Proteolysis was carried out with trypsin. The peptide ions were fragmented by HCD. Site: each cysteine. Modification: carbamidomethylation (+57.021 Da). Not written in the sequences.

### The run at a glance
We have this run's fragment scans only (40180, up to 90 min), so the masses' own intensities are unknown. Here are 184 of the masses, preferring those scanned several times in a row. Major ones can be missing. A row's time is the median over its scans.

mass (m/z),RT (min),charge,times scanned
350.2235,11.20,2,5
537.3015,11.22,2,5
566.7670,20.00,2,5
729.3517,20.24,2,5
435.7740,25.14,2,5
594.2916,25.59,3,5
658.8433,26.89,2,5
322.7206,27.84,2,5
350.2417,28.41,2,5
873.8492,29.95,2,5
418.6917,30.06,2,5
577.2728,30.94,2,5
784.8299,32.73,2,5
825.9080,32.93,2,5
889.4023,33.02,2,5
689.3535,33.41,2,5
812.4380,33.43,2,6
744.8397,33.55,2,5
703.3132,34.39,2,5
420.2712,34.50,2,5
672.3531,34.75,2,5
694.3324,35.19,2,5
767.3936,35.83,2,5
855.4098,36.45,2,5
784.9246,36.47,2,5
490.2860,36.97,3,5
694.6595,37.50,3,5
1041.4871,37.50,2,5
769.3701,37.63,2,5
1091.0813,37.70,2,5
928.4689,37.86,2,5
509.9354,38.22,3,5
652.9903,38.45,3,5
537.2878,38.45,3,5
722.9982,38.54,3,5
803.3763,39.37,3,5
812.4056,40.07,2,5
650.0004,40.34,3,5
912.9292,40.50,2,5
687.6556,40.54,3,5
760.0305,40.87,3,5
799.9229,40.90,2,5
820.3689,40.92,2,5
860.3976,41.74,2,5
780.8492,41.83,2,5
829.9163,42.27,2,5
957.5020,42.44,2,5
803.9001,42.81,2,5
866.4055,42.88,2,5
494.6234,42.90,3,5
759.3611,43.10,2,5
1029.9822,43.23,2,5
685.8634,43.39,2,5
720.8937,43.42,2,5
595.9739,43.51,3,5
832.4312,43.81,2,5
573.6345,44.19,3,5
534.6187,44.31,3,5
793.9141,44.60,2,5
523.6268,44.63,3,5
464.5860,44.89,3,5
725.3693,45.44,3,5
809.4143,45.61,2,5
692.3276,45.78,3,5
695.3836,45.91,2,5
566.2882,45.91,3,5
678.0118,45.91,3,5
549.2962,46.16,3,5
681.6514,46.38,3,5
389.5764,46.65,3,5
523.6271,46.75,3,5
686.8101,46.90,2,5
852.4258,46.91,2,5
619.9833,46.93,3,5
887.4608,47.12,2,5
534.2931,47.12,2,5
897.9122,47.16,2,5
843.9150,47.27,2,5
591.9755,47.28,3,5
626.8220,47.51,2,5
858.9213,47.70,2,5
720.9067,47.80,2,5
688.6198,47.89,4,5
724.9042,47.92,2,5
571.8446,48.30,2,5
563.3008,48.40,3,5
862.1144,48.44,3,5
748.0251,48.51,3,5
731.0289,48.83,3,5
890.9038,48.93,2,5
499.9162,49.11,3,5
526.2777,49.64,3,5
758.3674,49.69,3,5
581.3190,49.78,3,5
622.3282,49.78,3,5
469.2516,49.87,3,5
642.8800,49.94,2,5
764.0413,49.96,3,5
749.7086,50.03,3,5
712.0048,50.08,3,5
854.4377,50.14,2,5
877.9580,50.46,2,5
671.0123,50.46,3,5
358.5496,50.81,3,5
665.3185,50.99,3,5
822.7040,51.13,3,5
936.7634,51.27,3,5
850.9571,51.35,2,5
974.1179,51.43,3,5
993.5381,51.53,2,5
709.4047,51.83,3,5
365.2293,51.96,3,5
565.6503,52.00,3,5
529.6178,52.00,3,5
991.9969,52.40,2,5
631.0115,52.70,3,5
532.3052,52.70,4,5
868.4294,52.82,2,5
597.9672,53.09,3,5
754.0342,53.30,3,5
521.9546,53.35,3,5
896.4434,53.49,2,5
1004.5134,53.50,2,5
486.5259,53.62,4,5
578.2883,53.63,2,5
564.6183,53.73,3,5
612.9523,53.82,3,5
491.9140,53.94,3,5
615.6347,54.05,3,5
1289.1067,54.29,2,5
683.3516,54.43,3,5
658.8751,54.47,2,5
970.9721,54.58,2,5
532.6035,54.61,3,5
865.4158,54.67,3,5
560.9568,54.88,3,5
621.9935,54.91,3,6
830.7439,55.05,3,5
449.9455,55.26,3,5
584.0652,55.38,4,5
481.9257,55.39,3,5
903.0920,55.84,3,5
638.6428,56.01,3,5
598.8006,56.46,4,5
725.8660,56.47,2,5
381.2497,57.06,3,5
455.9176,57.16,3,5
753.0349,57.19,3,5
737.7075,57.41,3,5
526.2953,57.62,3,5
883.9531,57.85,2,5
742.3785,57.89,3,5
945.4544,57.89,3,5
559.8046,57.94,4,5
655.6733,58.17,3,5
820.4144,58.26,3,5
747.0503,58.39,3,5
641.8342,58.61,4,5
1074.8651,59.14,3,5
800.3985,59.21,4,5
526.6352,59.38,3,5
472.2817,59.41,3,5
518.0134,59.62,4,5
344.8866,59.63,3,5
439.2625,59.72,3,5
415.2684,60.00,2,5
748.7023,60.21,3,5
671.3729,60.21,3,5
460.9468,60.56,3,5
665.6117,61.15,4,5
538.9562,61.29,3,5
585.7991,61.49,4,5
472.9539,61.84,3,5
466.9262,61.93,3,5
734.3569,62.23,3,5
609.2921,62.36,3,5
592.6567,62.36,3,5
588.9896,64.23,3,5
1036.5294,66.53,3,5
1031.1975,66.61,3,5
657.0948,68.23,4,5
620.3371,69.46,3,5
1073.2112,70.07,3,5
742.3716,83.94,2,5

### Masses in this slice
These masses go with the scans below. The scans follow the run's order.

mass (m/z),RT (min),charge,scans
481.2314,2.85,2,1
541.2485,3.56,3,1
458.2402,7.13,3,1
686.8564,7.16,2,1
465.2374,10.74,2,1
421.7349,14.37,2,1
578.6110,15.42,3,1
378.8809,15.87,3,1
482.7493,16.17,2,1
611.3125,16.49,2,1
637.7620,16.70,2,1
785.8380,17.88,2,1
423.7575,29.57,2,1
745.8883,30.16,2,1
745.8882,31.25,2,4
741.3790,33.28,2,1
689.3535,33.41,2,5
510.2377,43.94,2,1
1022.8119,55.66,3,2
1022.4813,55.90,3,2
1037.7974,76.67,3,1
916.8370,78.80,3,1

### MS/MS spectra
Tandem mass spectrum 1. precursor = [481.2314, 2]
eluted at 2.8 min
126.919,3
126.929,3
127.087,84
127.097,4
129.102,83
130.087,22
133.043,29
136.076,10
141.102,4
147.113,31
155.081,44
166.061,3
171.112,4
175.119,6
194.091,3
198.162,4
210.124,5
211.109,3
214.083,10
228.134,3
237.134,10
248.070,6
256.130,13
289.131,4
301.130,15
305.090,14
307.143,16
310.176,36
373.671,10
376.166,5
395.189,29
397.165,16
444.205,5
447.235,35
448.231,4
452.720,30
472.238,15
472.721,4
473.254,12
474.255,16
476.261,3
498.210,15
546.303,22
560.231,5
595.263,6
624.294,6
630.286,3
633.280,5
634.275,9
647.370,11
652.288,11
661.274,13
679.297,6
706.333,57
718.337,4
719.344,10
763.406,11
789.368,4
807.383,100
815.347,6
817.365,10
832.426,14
Proposed peptides:
#1 GPTCVHYK (confidence 0.99)
Assigned peaks:
147.113  y1
310.176  y2
447.235  y3
546.303  y4
706.333  y5
807.383  y6
452.720  y7²⁺
155.081  b2
256.130  b3
652.288  b6
815.347  b7
129.102  y1-H2O
130.087  y1-NH3
789.368  y6-H2O
395.189  y6-H2O²⁺
444.205  y7-NH3²⁺
634.275  b6-H2O
127.087  a2
228.134  a3
624.294  a6
472.721  prec-NH3²⁺
237.134  internal VH
301.130  internal HY
397.165  internal CVH
498.210  internal TCVH
560.231  internal CVHY
595.263  internal PTCVH
133.043  immonium C(cam)
136.076  immonium Y

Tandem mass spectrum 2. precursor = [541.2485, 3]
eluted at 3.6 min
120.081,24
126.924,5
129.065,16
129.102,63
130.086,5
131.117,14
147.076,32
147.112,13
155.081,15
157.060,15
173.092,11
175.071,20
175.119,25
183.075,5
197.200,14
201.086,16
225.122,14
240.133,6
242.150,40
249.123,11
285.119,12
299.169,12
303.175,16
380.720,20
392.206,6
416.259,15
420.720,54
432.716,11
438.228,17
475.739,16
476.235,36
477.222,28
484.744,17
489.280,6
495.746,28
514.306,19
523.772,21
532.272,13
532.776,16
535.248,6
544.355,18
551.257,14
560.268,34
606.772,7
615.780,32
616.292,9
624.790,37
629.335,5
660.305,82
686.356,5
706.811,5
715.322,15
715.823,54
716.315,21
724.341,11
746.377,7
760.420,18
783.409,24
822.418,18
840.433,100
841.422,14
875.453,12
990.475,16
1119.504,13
Proposed peptides:
#1 SSQAEEDDSEKIQR (confidence 0.99)
Assigned peaks:
175.119  y1
303.175  y2
416.259  y3
544.355  y4
760.420  y6
380.720  y6²⁺
875.453  y7
438.228  y7²⁺
990.475  y8
495.746  y8²⁺
560.268  y9²⁺
624.790  y10²⁺
660.305  y11²⁺
724.341  y12²⁺
175.071  b2
551.257  y9-H2O²⁺
615.780  y10-H2O²⁺
715.322  y12-H2O²⁺
715.823  y12-NH3²⁺
157.060  b2-H2O
285.119  b3-H2O
147.076  a2
535.248  prec-H2O³⁺
173.092  internal AE-CO
183.075  internal AE-H2O
201.086  internal AE
242.150  internal IQ

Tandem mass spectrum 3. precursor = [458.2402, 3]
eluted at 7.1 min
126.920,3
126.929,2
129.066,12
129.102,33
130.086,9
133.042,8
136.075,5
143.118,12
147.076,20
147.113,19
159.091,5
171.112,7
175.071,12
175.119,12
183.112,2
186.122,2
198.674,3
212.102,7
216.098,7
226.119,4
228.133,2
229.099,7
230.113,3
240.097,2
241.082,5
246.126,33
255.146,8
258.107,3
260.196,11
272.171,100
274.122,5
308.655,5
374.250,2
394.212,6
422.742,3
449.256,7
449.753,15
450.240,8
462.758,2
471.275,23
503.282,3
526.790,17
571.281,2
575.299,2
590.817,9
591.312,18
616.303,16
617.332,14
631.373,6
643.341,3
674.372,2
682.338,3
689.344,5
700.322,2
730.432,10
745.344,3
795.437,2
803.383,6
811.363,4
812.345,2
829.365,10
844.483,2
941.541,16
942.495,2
Proposed peptides:
#1 SSQEPNVKNEIK (confidence 0.99)
Assigned peaks:
147.113  y1
260.196  y2
503.282  y4
631.373  y5
844.483  y7
422.742  y7²⁺
941.541  y8
471.275  y8²⁺
643.341  y11²⁺
175.071  b2
129.102  y1-H2O
130.086  y1-NH3
462.758  y8-NH3²⁺
526.790  y9-H2O²⁺
590.817  y10-H2O²⁺
591.312  y10-NH3²⁺
147.076  a2

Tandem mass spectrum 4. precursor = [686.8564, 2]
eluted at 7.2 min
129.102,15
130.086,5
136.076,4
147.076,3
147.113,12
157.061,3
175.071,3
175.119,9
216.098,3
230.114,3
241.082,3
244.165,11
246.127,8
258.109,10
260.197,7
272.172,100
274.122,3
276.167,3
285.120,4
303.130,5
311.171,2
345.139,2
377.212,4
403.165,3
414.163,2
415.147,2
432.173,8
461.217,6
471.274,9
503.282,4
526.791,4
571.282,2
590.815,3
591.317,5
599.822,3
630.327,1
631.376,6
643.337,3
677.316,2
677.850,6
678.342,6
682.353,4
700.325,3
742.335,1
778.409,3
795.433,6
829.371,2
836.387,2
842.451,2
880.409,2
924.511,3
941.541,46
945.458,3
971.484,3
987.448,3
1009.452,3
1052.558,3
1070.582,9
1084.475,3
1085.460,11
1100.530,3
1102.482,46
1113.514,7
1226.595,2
The same neutral mass as scan 3, in a different charge state and at about the same time. The peaks in common include scan 3's b2, y1, y2, y4, y5, y8, y8²⁺ and y11²⁺.
Proposed peptides:
#1 SSQEPNVKNEIK (confidence 0.99)
Assigned peaks:
147.113  y1
260.197  y2
503.282  y4
631.376  y5
941.541  y8
471.274  y8²⁺
1070.582  y9
599.822  y10²⁺
643.337  y11²⁺
175.071  b2
303.130  b3
432.173  b4
742.335  b7
1113.514  b10
1226.595  b11
129.102  y1-H2O
130.086  y1-NH3
924.511  y8-NH3
526.791  y9-H2O²⁺
590.815  y10-H2O²⁺
591.317  y10-NH3²⁺
157.061  b2-H2O
285.120  b3-H2O
414.163  b4-H2O
415.147  b4-NH3
147.076  a2
677.850  prec-H2O²⁺
678.342  prec-NH3²⁺
311.171  internal PNV
345.139  internal SQE
682.353  internal PNVKNE
Probably mixed in: CLEENNKVDPR (2+, m/z 687.33): y1 175.119, y2 272.172, b2 274.122, b3 403.165, y7 842.451, y8 971.484, y9 1100.530, b9 1102.482

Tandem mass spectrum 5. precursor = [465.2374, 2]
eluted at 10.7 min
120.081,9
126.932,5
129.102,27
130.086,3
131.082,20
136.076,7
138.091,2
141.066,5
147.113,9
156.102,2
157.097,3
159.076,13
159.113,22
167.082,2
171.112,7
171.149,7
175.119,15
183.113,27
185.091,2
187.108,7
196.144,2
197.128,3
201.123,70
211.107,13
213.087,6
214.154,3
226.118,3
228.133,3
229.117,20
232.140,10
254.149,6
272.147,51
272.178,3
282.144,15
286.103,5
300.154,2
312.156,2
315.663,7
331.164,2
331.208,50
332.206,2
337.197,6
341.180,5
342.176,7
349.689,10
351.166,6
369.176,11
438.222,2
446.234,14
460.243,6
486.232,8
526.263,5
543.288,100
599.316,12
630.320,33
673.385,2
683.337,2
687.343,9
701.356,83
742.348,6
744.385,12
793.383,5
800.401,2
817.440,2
Proposed peptides:
#1 EVASPDVGR (confidence 0.99)
Assigned peaks:
175.119  y1
232.140  y2
331.208  y3
446.234  y4
543.288  y5
272.147  y5²⁺
630.320  y6
315.663  y6²⁺
701.356  y7
229.117  b2
300.154  b3
526.263  y5-NH3
342.176  y7-H2O²⁺
211.107  b2-H2O
282.144  b3-H2O
369.176  b4-H2O
201.123  a2
129.102  internal VG-CO
131.082  internal AS-CO
141.066  internal AS-H2O
157.097  internal VG
159.076  internal AS
167.082  internal SP-H2O
171.112  internal VA
185.091  internal SP
213.087  internal PD
312.156  internal PDV

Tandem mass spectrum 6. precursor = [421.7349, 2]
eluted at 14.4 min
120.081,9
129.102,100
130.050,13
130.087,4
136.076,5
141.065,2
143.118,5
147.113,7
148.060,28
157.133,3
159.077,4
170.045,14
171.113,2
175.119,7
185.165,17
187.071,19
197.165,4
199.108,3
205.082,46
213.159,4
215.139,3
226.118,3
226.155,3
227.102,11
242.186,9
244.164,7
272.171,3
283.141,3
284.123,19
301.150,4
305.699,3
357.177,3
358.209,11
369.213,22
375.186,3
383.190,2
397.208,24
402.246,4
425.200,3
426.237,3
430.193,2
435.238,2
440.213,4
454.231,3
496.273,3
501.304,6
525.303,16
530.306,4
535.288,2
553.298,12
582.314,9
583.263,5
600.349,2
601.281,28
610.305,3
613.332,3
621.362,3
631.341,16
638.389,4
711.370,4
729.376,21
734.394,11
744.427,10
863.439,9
Proposed peptides:
#1 IKPEGIGE (confidence 0.99)
Assigned peaks:
148.060  y1
205.082  y2
375.186  y4
601.281  y6
729.376  y7
242.186  b2
525.303  b5
638.389  b6
130.050  y1-H2O
187.071  y2-H2O
357.177  y4-H2O
711.370  y7-H2O
621.362  b6-NH3
284.123  internal PEG
397.208  internal PEGI
454.231  internal PEGIG

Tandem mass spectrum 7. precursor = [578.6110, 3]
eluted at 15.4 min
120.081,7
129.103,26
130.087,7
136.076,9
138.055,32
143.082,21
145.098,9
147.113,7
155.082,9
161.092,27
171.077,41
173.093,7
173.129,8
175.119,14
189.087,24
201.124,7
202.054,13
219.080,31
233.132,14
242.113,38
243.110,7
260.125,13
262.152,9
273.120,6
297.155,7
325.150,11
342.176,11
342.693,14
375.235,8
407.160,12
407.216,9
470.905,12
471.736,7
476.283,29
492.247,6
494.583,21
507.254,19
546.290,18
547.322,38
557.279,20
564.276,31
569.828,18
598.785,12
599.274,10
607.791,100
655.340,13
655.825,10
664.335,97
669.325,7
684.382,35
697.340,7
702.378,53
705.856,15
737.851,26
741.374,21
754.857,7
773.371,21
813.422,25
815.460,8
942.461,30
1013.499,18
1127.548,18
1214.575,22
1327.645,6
Proposed peptides:
#1 STAM(+15.99)LSNAEEHATLSR (confidence 0.99)
Assigned peaks:
175.119  y1
262.152  y2
375.235  y3
476.283  y4
547.322  y5
684.382  y6
342.693  y6²⁺
813.422  y7
407.216  y7²⁺
942.461  y8
471.736  y8²⁺
1013.499  y9
507.254  y9²⁺
1127.548  y10
564.276  y10²⁺
1214.575  y11
607.791  y11²⁺
664.335  y12²⁺
737.851  y13²⁺
773.371  y14²⁺
189.087  b2
260.125  b3
407.160  b4
598.785  y11-H2O²⁺
599.274  y11-NH3²⁺
655.825  y12-NH3²⁺
705.856  y13-CH4SO²⁺
741.374  y14-CH4SO²⁺
171.077  b2-H2O
242.113  b3-H2O
161.092  a2
557.279  prec-CH4SO³⁺
145.098  internal TA-CO
155.082  internal TA-H2O
173.093  internal TA
173.129  internal LS-CO
201.124  internal LS
219.080  internal AM(+15.99)
273.120  internal SNA

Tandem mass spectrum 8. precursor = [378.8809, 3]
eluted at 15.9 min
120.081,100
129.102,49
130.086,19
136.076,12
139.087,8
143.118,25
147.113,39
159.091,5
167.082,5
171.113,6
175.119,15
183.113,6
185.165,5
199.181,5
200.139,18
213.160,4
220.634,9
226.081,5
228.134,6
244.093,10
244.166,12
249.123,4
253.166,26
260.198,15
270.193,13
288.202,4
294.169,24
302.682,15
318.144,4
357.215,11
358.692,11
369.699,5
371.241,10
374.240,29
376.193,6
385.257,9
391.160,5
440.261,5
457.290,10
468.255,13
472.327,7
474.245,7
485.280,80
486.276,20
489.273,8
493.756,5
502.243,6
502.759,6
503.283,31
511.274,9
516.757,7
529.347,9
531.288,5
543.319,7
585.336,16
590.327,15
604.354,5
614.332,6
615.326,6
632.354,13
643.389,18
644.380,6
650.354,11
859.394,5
Proposed peptides:
#1 LRTNFENIK (confidence 0.99)
Assigned peaks:
147.113  y1
260.198  y2
374.240  y3
503.283  y4
650.354  y5
511.274  y8²⁺
270.193  b2
371.241  b3
485.280  b4
632.354  b5
129.102  y1-H2O
130.086  y1-NH3
357.215  y3-NH3
502.759  y8-NH3²⁺
253.166  b2-NH3
468.255  b4-NH3
615.326  b5-NH3
457.290  a4
604.354  a5
200.139  internal NI-CO
226.081  internal EN-H2O
228.134  internal NI
244.093  internal EN
391.160  internal NFE
120.081  immonium F

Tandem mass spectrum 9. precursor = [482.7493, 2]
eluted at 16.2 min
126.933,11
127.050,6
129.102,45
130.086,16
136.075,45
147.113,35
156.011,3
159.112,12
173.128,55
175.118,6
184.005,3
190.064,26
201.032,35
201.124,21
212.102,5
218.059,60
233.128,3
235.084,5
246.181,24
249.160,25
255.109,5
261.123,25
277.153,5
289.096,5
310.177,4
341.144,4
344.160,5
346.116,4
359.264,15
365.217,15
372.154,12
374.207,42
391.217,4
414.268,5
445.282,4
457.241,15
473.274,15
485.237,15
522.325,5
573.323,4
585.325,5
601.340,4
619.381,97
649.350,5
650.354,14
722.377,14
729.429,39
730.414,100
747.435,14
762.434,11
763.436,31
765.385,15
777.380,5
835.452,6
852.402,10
Proposed peptides:
#1 GCQPYLVK (confidence 0.99)
Assigned peaks:
147.113  y1
246.181  y2
359.264  y3
522.325  y4
619.381  y5
747.435  y6
218.059  b2
346.116  b3
129.102  y1-H2O
130.086  y1-NH3
730.414  y6-NH3
190.064  a2
233.128  internal PY-CO
249.160  internal YL-CO
261.123  internal PY
277.153  internal YL
289.096  internal CQ
374.207  internal PYL
473.274  internal PYLV
136.075  immonium Y

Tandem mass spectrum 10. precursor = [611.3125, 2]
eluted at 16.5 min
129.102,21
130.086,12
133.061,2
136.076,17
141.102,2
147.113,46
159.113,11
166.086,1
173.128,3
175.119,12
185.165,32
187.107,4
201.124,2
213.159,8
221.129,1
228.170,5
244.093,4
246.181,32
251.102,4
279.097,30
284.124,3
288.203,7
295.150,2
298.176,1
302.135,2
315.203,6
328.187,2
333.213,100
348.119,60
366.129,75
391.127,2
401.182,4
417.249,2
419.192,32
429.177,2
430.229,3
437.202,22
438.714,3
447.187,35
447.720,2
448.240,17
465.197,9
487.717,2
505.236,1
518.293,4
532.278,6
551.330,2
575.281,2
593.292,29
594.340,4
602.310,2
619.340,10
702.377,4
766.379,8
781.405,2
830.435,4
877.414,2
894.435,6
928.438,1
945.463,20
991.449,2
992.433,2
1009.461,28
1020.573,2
Proposed peptides:
#1 VIDQM(+15.99)TTEIR (confidence 0.99)
Assigned peaks:
175.119  y1
288.203  y2
417.249  y3
518.293  y4
619.340  y5
766.379  y6
894.435  y7
447.720  y7²⁺
1009.461  y8
505.236  y8²⁺
213.159  b2
328.187  b3
702.377  y6-CH4SO
830.435  y7-CH4SO
877.414  y7-NH3
438.714  y7-H2O²⁺
945.463  y8-CH4SO
991.449  y8-H2O
992.433  y8-NH3
185.165  a2
602.310  prec-H2O²⁺

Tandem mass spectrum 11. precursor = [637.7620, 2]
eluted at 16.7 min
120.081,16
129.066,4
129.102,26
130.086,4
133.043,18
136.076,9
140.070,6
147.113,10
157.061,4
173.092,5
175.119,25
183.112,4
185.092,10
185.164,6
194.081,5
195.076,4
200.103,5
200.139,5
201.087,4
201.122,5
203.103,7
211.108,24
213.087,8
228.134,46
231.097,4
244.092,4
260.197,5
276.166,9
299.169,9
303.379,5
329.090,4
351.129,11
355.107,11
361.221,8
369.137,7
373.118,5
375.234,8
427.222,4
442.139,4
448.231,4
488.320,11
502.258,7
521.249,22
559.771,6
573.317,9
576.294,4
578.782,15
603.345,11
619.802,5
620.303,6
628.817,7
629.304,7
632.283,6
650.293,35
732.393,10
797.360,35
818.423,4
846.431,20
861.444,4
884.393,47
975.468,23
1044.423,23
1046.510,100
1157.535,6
Proposed peptides:
#1 ETCSFECSVR (confidence 0.99)
Assigned peaks:
175.119  y1
361.221  y3
521.249  y4
650.293  y5
797.360  y6
884.393  y7
1044.423  y8
231.097  b2
632.283  y5-H2O
213.087  b2-H2O
373.118  b3-H2O
203.103  a2
120.081  immonium F
133.043  immonium C(cam)

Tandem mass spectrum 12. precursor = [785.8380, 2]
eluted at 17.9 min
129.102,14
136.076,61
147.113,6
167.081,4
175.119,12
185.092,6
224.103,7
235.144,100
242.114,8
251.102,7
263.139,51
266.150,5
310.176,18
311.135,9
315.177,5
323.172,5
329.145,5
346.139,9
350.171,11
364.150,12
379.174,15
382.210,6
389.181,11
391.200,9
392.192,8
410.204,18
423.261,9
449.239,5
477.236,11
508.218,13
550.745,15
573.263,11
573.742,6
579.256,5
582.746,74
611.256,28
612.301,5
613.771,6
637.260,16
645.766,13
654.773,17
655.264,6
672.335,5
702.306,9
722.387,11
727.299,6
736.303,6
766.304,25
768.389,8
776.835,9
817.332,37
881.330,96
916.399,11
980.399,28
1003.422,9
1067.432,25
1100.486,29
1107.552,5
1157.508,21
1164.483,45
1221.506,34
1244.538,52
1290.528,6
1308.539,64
Proposed peptides:
#1 VYSGPSVDEEEGM(+15.99)R (confidence 0.99)
Assigned peaks:
175.119  y1
379.174  y3
508.218  y4
637.260  y5
766.304  y6
881.330  y7
980.399  y8
1067.432  y9
1164.483  y10
582.746  y10²⁺
1221.506  y11
611.256  y11²⁺
1308.539  y12
654.773  y12²⁺
736.303  y13²⁺
263.139  b2
350.171  b3
315.177  y3-CH4SO
702.306  y6-CH4SO
817.332  y7-CH4SO
1100.486  y10-CH4SO
550.745  y10-CH4SO²⁺
573.742  y10-H2O²⁺
1157.508  y11-CH4SO
579.256  y11-CH4SO²⁺
1244.538  y12-CH4SO
1290.528  y12-H2O
645.766  y12-H2O²⁺
727.299  y13-H2O²⁺
389.181  b4-H2O
573.263  b6-H2O
672.335  b7-H2O
916.399  b9-H2O
235.144  a2
776.835  prec-H2O²⁺
167.081  internal PS-H2O
185.092  internal PS
224.103  internal SGP-H2O
242.114  internal SGP
251.102  internal YS
329.145  internal SGPS
136.076  immonium Y

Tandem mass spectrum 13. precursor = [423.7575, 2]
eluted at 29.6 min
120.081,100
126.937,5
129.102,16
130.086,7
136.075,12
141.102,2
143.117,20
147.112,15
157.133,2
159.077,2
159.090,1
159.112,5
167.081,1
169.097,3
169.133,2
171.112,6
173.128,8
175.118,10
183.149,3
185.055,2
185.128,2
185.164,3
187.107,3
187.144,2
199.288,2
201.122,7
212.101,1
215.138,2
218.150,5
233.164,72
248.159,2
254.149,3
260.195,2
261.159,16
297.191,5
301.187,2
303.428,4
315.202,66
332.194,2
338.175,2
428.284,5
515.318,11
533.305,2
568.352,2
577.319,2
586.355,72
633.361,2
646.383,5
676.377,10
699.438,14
Proposed peptides:
#1 FLASLPAK (confidence 0.99)
Assigned peaks:
147.112  y1
218.150  y2
315.202  y3
428.284  y4
515.318  y5
586.355  y6
699.438  y7
261.159  b2
332.194  b3
129.102  y1-H2O
130.086  y1-NH3
201.122  y2-NH3
297.191  y3-H2O
233.164  a2
141.102  internal PA-CO
157.133  internal LA-CO
159.077  internal AS
169.097  internal PA
185.128  internal LA
120.081  immonium F

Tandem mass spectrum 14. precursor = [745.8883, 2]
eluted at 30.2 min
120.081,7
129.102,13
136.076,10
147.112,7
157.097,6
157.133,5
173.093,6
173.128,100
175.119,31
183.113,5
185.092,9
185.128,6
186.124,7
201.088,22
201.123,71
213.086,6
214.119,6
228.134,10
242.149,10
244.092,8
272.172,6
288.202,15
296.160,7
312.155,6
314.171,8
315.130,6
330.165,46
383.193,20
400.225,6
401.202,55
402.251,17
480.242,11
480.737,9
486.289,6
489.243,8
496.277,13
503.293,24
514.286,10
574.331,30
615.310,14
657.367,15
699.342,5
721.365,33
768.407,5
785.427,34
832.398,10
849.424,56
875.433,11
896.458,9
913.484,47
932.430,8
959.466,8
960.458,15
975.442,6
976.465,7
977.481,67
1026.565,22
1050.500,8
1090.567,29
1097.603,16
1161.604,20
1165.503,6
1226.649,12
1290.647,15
Proposed peptides:
#1 SIEALQQM(+15.99)ATNIR (confidence 0.99)
Assigned peaks:
175.119  y1
288.202  y2
503.293  y4
574.331  y5
721.365  y6
849.424  y7
977.481  y8
489.243  y8²⁺
1090.567  y9
1161.604  y10
1290.647  y11
201.123  b2
330.165  b3
401.202  b4
514.286  b5
657.367  y6-CH4SO
785.427  y7-CH4SO
832.398  y7-NH3
913.484  y8-CH4SO
959.466  y8-H2O
960.458  y8-NH3
480.242  y8-H2O²⁺
1026.565  y9-CH4SO
1097.603  y10-CH4SO
1226.649  y11-CH4SO
183.113  b2-H2O
312.155  b3-H2O
383.193  b4-H2O
496.277  b5-H2O
173.128  a2
486.289  a5
157.133  internal AL-CO
173.093  internal AT
185.128  internal AL
201.088  internal EA
228.134  internal NI
242.149  internal LQ
296.160  internal IEA-H2O
314.171  internal IEA

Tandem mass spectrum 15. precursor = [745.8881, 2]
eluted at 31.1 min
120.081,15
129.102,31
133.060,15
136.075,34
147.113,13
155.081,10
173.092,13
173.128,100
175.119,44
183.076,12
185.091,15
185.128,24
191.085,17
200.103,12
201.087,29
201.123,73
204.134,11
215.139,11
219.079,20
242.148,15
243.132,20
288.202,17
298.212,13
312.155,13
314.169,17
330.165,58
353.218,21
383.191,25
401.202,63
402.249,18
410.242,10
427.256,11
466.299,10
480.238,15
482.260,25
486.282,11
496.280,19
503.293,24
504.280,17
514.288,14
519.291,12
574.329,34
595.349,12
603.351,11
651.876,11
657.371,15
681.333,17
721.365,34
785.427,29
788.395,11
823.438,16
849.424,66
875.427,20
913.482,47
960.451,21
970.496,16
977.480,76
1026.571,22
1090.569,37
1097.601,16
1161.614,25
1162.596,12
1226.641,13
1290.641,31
The same precursor as scan 14. The peaks in common include that scan's y2, y4, y5, y6, y7, y8, y9 and y11.
Proposed peptides:
#1 SIEALQQM(+15.99)ATNIR (confidence 0.99)
Assigned peaks:
175.119  y1
288.202  y2
402.249  y3
503.293  y4
574.329  y5
721.365  y6
849.424  y7
977.480  y8
1090.569  y9
1290.641  y11
201.123  b2
330.165  b3
401.202  b4
514.288  b5
657.371  y6-CH4SO
785.427  y7-CH4SO
913.482  y8-CH4SO
960.451  y8-NH3
480.238  y8-H2O²⁺
1026.571  y9-CH4SO
1097.601  y10-CH4SO
1226.641  y11-CH4SO
312.155  b3-H2O
383.191  b4-H2O
496.280  b5-H2O
173.128  a2
155.081  internal AT-H2O
173.092  internal AT
183.076  internal EA-H2O
185.128  internal AL
191.085  internal M(+15.99)A-CO
201.087  internal EA
215.139  internal IE-CO
219.079  internal M(+15.99)A
242.148  internal LQ
243.132  internal IE
314.169  internal IEA
427.256  internal IEAL

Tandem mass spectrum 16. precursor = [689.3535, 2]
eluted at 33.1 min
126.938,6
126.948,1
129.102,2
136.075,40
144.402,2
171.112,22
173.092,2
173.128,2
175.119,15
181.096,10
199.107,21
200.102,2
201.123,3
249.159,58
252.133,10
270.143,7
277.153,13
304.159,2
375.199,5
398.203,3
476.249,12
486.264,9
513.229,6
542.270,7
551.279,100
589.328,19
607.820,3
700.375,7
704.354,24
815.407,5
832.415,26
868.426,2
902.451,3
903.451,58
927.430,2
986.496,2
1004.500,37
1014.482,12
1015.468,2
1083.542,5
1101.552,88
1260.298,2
Proposed peptides:
#1 YLPTAQDLTAER (confidence 0.99)
Assigned peaks:
175.119  y1
304.159  y2
375.199  y3
476.249  y4
589.328  y5
704.354  y6
832.415  y7
903.451  y8
1004.500  y9
1101.552  y10
551.279  y10²⁺
607.820  y11²⁺
277.153  b2
902.451  b8
1083.542  y10-H2O
542.270  y10-H2O²⁺
986.496  b9-NH3
249.159  a2
171.112  internal PT-CO
173.092  internal TA
181.096  internal PT-H2O
199.107  internal PT
200.102  internal AQ
252.133  internal PTA-H2O
270.143  internal PTA
398.203  internal PTAQ
513.229  internal PTAQD
136.075  immonium Y

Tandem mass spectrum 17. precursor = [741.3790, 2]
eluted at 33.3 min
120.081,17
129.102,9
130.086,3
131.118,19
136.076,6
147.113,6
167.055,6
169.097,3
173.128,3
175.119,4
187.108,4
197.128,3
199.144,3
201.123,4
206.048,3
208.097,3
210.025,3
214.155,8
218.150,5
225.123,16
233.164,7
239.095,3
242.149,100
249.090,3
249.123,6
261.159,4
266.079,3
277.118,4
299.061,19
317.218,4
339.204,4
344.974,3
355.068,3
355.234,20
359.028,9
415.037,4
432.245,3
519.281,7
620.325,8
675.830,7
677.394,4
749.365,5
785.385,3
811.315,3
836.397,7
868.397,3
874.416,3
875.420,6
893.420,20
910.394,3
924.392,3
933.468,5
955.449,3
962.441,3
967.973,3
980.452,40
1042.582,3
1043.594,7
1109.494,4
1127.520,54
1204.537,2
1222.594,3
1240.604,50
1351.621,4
Proposed peptides:
#1 IQIFSGSETSDVAK (confidence 0.99)
Assigned peaks:
147.113  y1
218.150  y2
317.218  y3
432.245  y4
519.281  y5
620.325  y6
749.365  y7
836.397  y8
893.420  y9
980.452  y10
1127.520  y11
1240.604  y12
242.149  b2
355.234  b3
129.102  y1-H2O
130.086  y1-NH3
201.123  y2-NH3
962.441  y10-H2O
1222.594  y12-H2O
675.830  y13-H2O²⁺
225.123  b2-NH3
214.155  a2
233.164  internal IF-CO
261.159  internal IF
120.081  immonium F

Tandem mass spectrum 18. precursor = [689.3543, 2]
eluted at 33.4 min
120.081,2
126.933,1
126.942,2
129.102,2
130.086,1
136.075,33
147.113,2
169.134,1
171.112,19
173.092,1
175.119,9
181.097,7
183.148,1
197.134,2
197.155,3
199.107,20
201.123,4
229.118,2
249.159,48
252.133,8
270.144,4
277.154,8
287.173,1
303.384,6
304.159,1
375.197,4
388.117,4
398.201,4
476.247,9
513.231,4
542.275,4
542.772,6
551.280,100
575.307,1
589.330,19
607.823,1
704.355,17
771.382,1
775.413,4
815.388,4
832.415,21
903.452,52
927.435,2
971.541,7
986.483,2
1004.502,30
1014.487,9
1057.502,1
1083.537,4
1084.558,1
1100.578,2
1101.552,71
The same precursor as scan 16 and at about the same time. Recurring here: scan 16's y5, y6, y7, y8, y9, y10, y10²⁺ and y11²⁺.
Proposed peptides:
#1 YLPTAQDLTAER (confidence 0.99)
Assigned peaks:
175.119  y1
304.159  y2
375.197  y3
476.247  y4
589.330  y5
704.355  y6
832.415  y7
903.452  y8
1004.502  y9
1101.552  y10
551.280  y10²⁺
607.823  y11²⁺
277.154  b2
815.388  y7-NH3
1083.537  y10-H2O
542.275  y10-H2O²⁺
542.772  y10-NH3²⁺
986.483  b9-NH3
249.159  a2
171.112  internal PT-CO
173.092  internal TA
181.097  internal PT-H2O
199.107  internal PT
201.123  internal DL-CO
229.118  internal DL
252.133  internal PTA-H2O
270.144  internal PTA
398.201  internal PTAQ
513.231  internal PTAQD
136.075  immonium Y

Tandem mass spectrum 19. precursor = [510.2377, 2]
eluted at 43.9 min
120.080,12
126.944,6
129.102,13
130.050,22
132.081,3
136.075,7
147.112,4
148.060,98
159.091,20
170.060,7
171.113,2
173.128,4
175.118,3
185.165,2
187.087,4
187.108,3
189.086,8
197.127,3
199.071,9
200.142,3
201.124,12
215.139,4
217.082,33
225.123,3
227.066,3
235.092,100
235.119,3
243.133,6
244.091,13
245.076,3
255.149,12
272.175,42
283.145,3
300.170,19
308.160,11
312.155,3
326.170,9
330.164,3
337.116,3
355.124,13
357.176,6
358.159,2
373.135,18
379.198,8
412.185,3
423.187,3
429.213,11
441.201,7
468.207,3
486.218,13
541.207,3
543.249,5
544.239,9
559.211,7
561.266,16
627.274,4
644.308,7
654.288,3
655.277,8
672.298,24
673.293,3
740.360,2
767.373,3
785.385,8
Proposed peptides:
#1 WIEDQLSE (confidence 0.99)
Assigned peaks:
148.060  y1
235.092  y2
300.170  b2
429.213  b3
544.239  b4
672.298  b5
785.385  b6
130.050  y1-H2O
217.082  y2-H2O
330.164  y3-H2O
654.288  b5-H2O
655.277  b5-NH3
767.373  b6-H2O
272.175  a2
173.128  internal LS-CO
201.124  internal LS
215.139  internal IE-CO
225.123  internal IE-H2O
227.066  internal ED-H2O
243.133  internal IE
244.091  internal DQ
245.076  internal ED
355.124  internal EDQ-H2O
357.176  internal DQL
358.159  internal IED
373.135  internal EDQ
486.218  internal IEDQ
159.091  immonium W

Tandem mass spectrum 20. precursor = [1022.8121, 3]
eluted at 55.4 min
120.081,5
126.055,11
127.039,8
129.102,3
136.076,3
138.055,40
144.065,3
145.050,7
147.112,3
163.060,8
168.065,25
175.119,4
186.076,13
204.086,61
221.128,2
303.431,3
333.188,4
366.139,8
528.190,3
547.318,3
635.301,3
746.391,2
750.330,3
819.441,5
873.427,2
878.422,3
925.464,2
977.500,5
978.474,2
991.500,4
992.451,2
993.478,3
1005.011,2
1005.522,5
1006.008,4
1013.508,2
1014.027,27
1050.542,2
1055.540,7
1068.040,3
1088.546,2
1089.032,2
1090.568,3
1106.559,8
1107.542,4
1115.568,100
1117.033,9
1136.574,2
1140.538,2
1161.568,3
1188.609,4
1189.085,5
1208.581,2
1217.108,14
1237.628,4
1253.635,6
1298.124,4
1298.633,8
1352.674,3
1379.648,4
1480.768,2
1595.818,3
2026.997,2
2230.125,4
Proposed peptides:
#1 FTGTLDDKVLFN(+1038.38)ETLSAR picked at isotope +1 (confidence 0.90)
Assigned peaks:
175.119  y1
333.188  y3
547.318  y5
1050.542  y9
635.301  b6
750.330  b7
878.422  b8
977.500  b9
1090.568  b10
1237.628  b11
221.128  a2
138.055  oxonium HexNAc fragment
144.065  oxonium HexNAc fragment
168.065  oxonium HexNAc-2H2O
186.076  oxonium HexNAc-H2O
204.086  oxonium HexNAc
366.139  oxonium HexHexNAc
528.190  oxonium Hex2HexNAc
1014.027  Y0²⁺
1115.568  Y1²⁺
1188.609  Y1+Fuc²⁺
1217.108  Y2²⁺
1298.124  Y3²⁺
2230.125  Y1
120.081  immonium F
1298.633  Y3²⁺ iso1

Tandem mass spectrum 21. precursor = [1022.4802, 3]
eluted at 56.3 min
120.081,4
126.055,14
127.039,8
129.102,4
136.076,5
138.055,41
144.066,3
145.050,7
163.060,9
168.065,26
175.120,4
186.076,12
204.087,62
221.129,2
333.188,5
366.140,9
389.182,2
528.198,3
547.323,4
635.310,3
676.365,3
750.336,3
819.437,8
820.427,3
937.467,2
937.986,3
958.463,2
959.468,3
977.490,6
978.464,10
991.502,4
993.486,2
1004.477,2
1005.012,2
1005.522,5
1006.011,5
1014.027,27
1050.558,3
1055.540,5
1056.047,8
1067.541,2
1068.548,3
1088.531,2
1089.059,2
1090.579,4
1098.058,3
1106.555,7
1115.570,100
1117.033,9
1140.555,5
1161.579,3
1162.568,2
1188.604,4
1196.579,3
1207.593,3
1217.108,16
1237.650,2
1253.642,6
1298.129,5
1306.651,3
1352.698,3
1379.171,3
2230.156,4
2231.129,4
Proposed peptides:
#1 FTGTLDDKVLFN(+1038.38)ETLSAR (confidence 0.90)
Assigned peaks:
175.120  y1
333.188  y3
547.323  y5
676.365  y6
937.467  y8
1050.558  y9
635.310  b6
750.336  b7
977.490  b9
1090.579  b10
1237.650  b11
389.182  b4-H2O
221.129  a2
138.055  oxonium HexNAc fragment
144.066  oxonium HexNAc fragment
168.065  oxonium HexNAc-2H2O
186.076  oxonium HexNAc-H2O
204.087  oxonium HexNAc
366.140  oxonium HexHexNAc
528.198  oxonium Hex2HexNAc
1014.027  Y0²⁺
1115.570  Y1²⁺
1188.604  Y1+Fuc²⁺
1217.108  Y2²⁺
1298.129  Y3²⁺
1379.171  Y4²⁺
2230.156  Y1
120.081  immonium F

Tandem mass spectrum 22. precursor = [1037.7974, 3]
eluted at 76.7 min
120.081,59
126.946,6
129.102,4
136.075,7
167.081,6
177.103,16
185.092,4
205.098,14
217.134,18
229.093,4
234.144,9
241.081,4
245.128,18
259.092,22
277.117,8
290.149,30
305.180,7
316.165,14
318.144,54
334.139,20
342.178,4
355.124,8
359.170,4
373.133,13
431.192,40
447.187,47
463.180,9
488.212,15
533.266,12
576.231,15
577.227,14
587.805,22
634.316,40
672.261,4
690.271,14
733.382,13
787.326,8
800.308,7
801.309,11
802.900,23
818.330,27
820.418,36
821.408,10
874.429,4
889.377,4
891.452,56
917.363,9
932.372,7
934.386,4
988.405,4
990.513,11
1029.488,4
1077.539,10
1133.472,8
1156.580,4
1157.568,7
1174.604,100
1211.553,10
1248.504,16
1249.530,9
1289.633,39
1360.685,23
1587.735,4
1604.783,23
Proposed peptides:
#1 (+42.01)-AGFEENPFAGDSENPFADPSVASVTNNASK (confidence 0.99)
Assigned peaks:
234.144  y2
305.180  y3
533.266  y5
634.316  y6
733.382  y7
820.418  y8
891.452  y9
990.513  y10
1077.539  y11
1174.604  y12
587.805  y12²⁺
1289.633  y13
1360.685  y14
1604.783  y16
802.900  y16²⁺
1211.553  y24²⁺
318.144  b3
447.187  b4
576.231  b5
690.271  b6
787.326  b7
934.386  b8
129.102  y1-H2O
874.429  y9-NH3
1156.580  y12-H2O
1157.568  y12-NH3
1587.735  y16-NH3
672.261  b6-H2O
917.363  b8-NH3
988.405  b9-NH3
290.149  a3
167.081  internal PS-H2O
177.103  internal GF-CO
185.092  internal PS
205.098  internal GF
217.134  internal PF-CO
229.093  internal NN
241.081  internal EE-H2O
245.128  internal PF
259.092  internal EE
277.117  internal FE
316.165  internal PFA
334.139  internal GFE
355.124  internal EEN-H2O
359.170  internal NPF
373.133  internal EEN
431.192  internal PFAD
463.180  internal GFEE
488.212  internal ENPF
120.081  immonium F

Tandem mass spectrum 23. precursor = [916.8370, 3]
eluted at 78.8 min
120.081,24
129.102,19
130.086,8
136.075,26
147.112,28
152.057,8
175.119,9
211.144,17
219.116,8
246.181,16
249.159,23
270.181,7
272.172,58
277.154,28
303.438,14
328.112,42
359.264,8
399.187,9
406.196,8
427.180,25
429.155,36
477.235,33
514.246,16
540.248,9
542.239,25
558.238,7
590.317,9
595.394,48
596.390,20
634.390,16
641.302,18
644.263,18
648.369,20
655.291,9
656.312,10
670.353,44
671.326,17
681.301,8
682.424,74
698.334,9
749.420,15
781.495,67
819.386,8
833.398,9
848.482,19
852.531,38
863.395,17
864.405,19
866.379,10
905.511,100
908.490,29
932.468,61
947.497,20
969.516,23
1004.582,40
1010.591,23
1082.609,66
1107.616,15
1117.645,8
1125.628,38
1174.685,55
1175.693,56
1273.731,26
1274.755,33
Proposed peptides:
#1 EADELLKGIIPDDVIDGTAVSPLIPR picked at isotope +2 (confidence 0.99)
Assigned peaks:
175.119  y1
272.172  y2
595.394  y5
682.424  y6
781.495  y7
852.531  y8
1010.591  y10
1125.628  y11
558.238  b5
671.326  b6
1082.609  b10
1107.616  y11-H2O
328.112  internal PDD
427.180  internal PDDV
655.291  internal PDDVID

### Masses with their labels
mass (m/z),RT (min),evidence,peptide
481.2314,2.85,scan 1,GPTCVHYK
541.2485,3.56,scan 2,SSQAEEDDSEKIQR
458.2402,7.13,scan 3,SSQEPNVKNEIK
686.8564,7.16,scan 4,SSQEPNVKNEIK
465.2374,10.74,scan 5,EVASPDVGR
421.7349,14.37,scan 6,IKPEGIGE
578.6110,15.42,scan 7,STAM(+15.99)LSNAEEHATLSR
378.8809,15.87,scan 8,LRTNFENIK
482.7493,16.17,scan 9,GCQPYLVK
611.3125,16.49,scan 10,VIDQM(+15.99)TTEIR
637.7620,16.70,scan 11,ETCSFECSVR
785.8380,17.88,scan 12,VYSGPSVDEEEGM(+15.99)R
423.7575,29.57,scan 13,FLASLPAK
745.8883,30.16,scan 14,SIEALQQM(+15.99)ATNIR
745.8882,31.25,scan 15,SIEALQQM(+15.99)ATNIR
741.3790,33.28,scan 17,IQIFSGSETSDVAK
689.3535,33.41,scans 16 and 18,YLPTAQDLTAER
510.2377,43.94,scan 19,WIEDQLSE
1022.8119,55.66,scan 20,FTGTLDDKVLFN(+1038.38)ETLSAR picked at isotope +1
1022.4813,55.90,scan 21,FTGTLDDKVLFN(+1038.38)ETLSAR
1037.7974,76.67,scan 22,(+42.01)-AGFEENPFAGDSENPFADPSVASVTNNASK
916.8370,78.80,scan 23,EADELLKGIIPDDVIDGTAVSPLIPR picked at isotope +2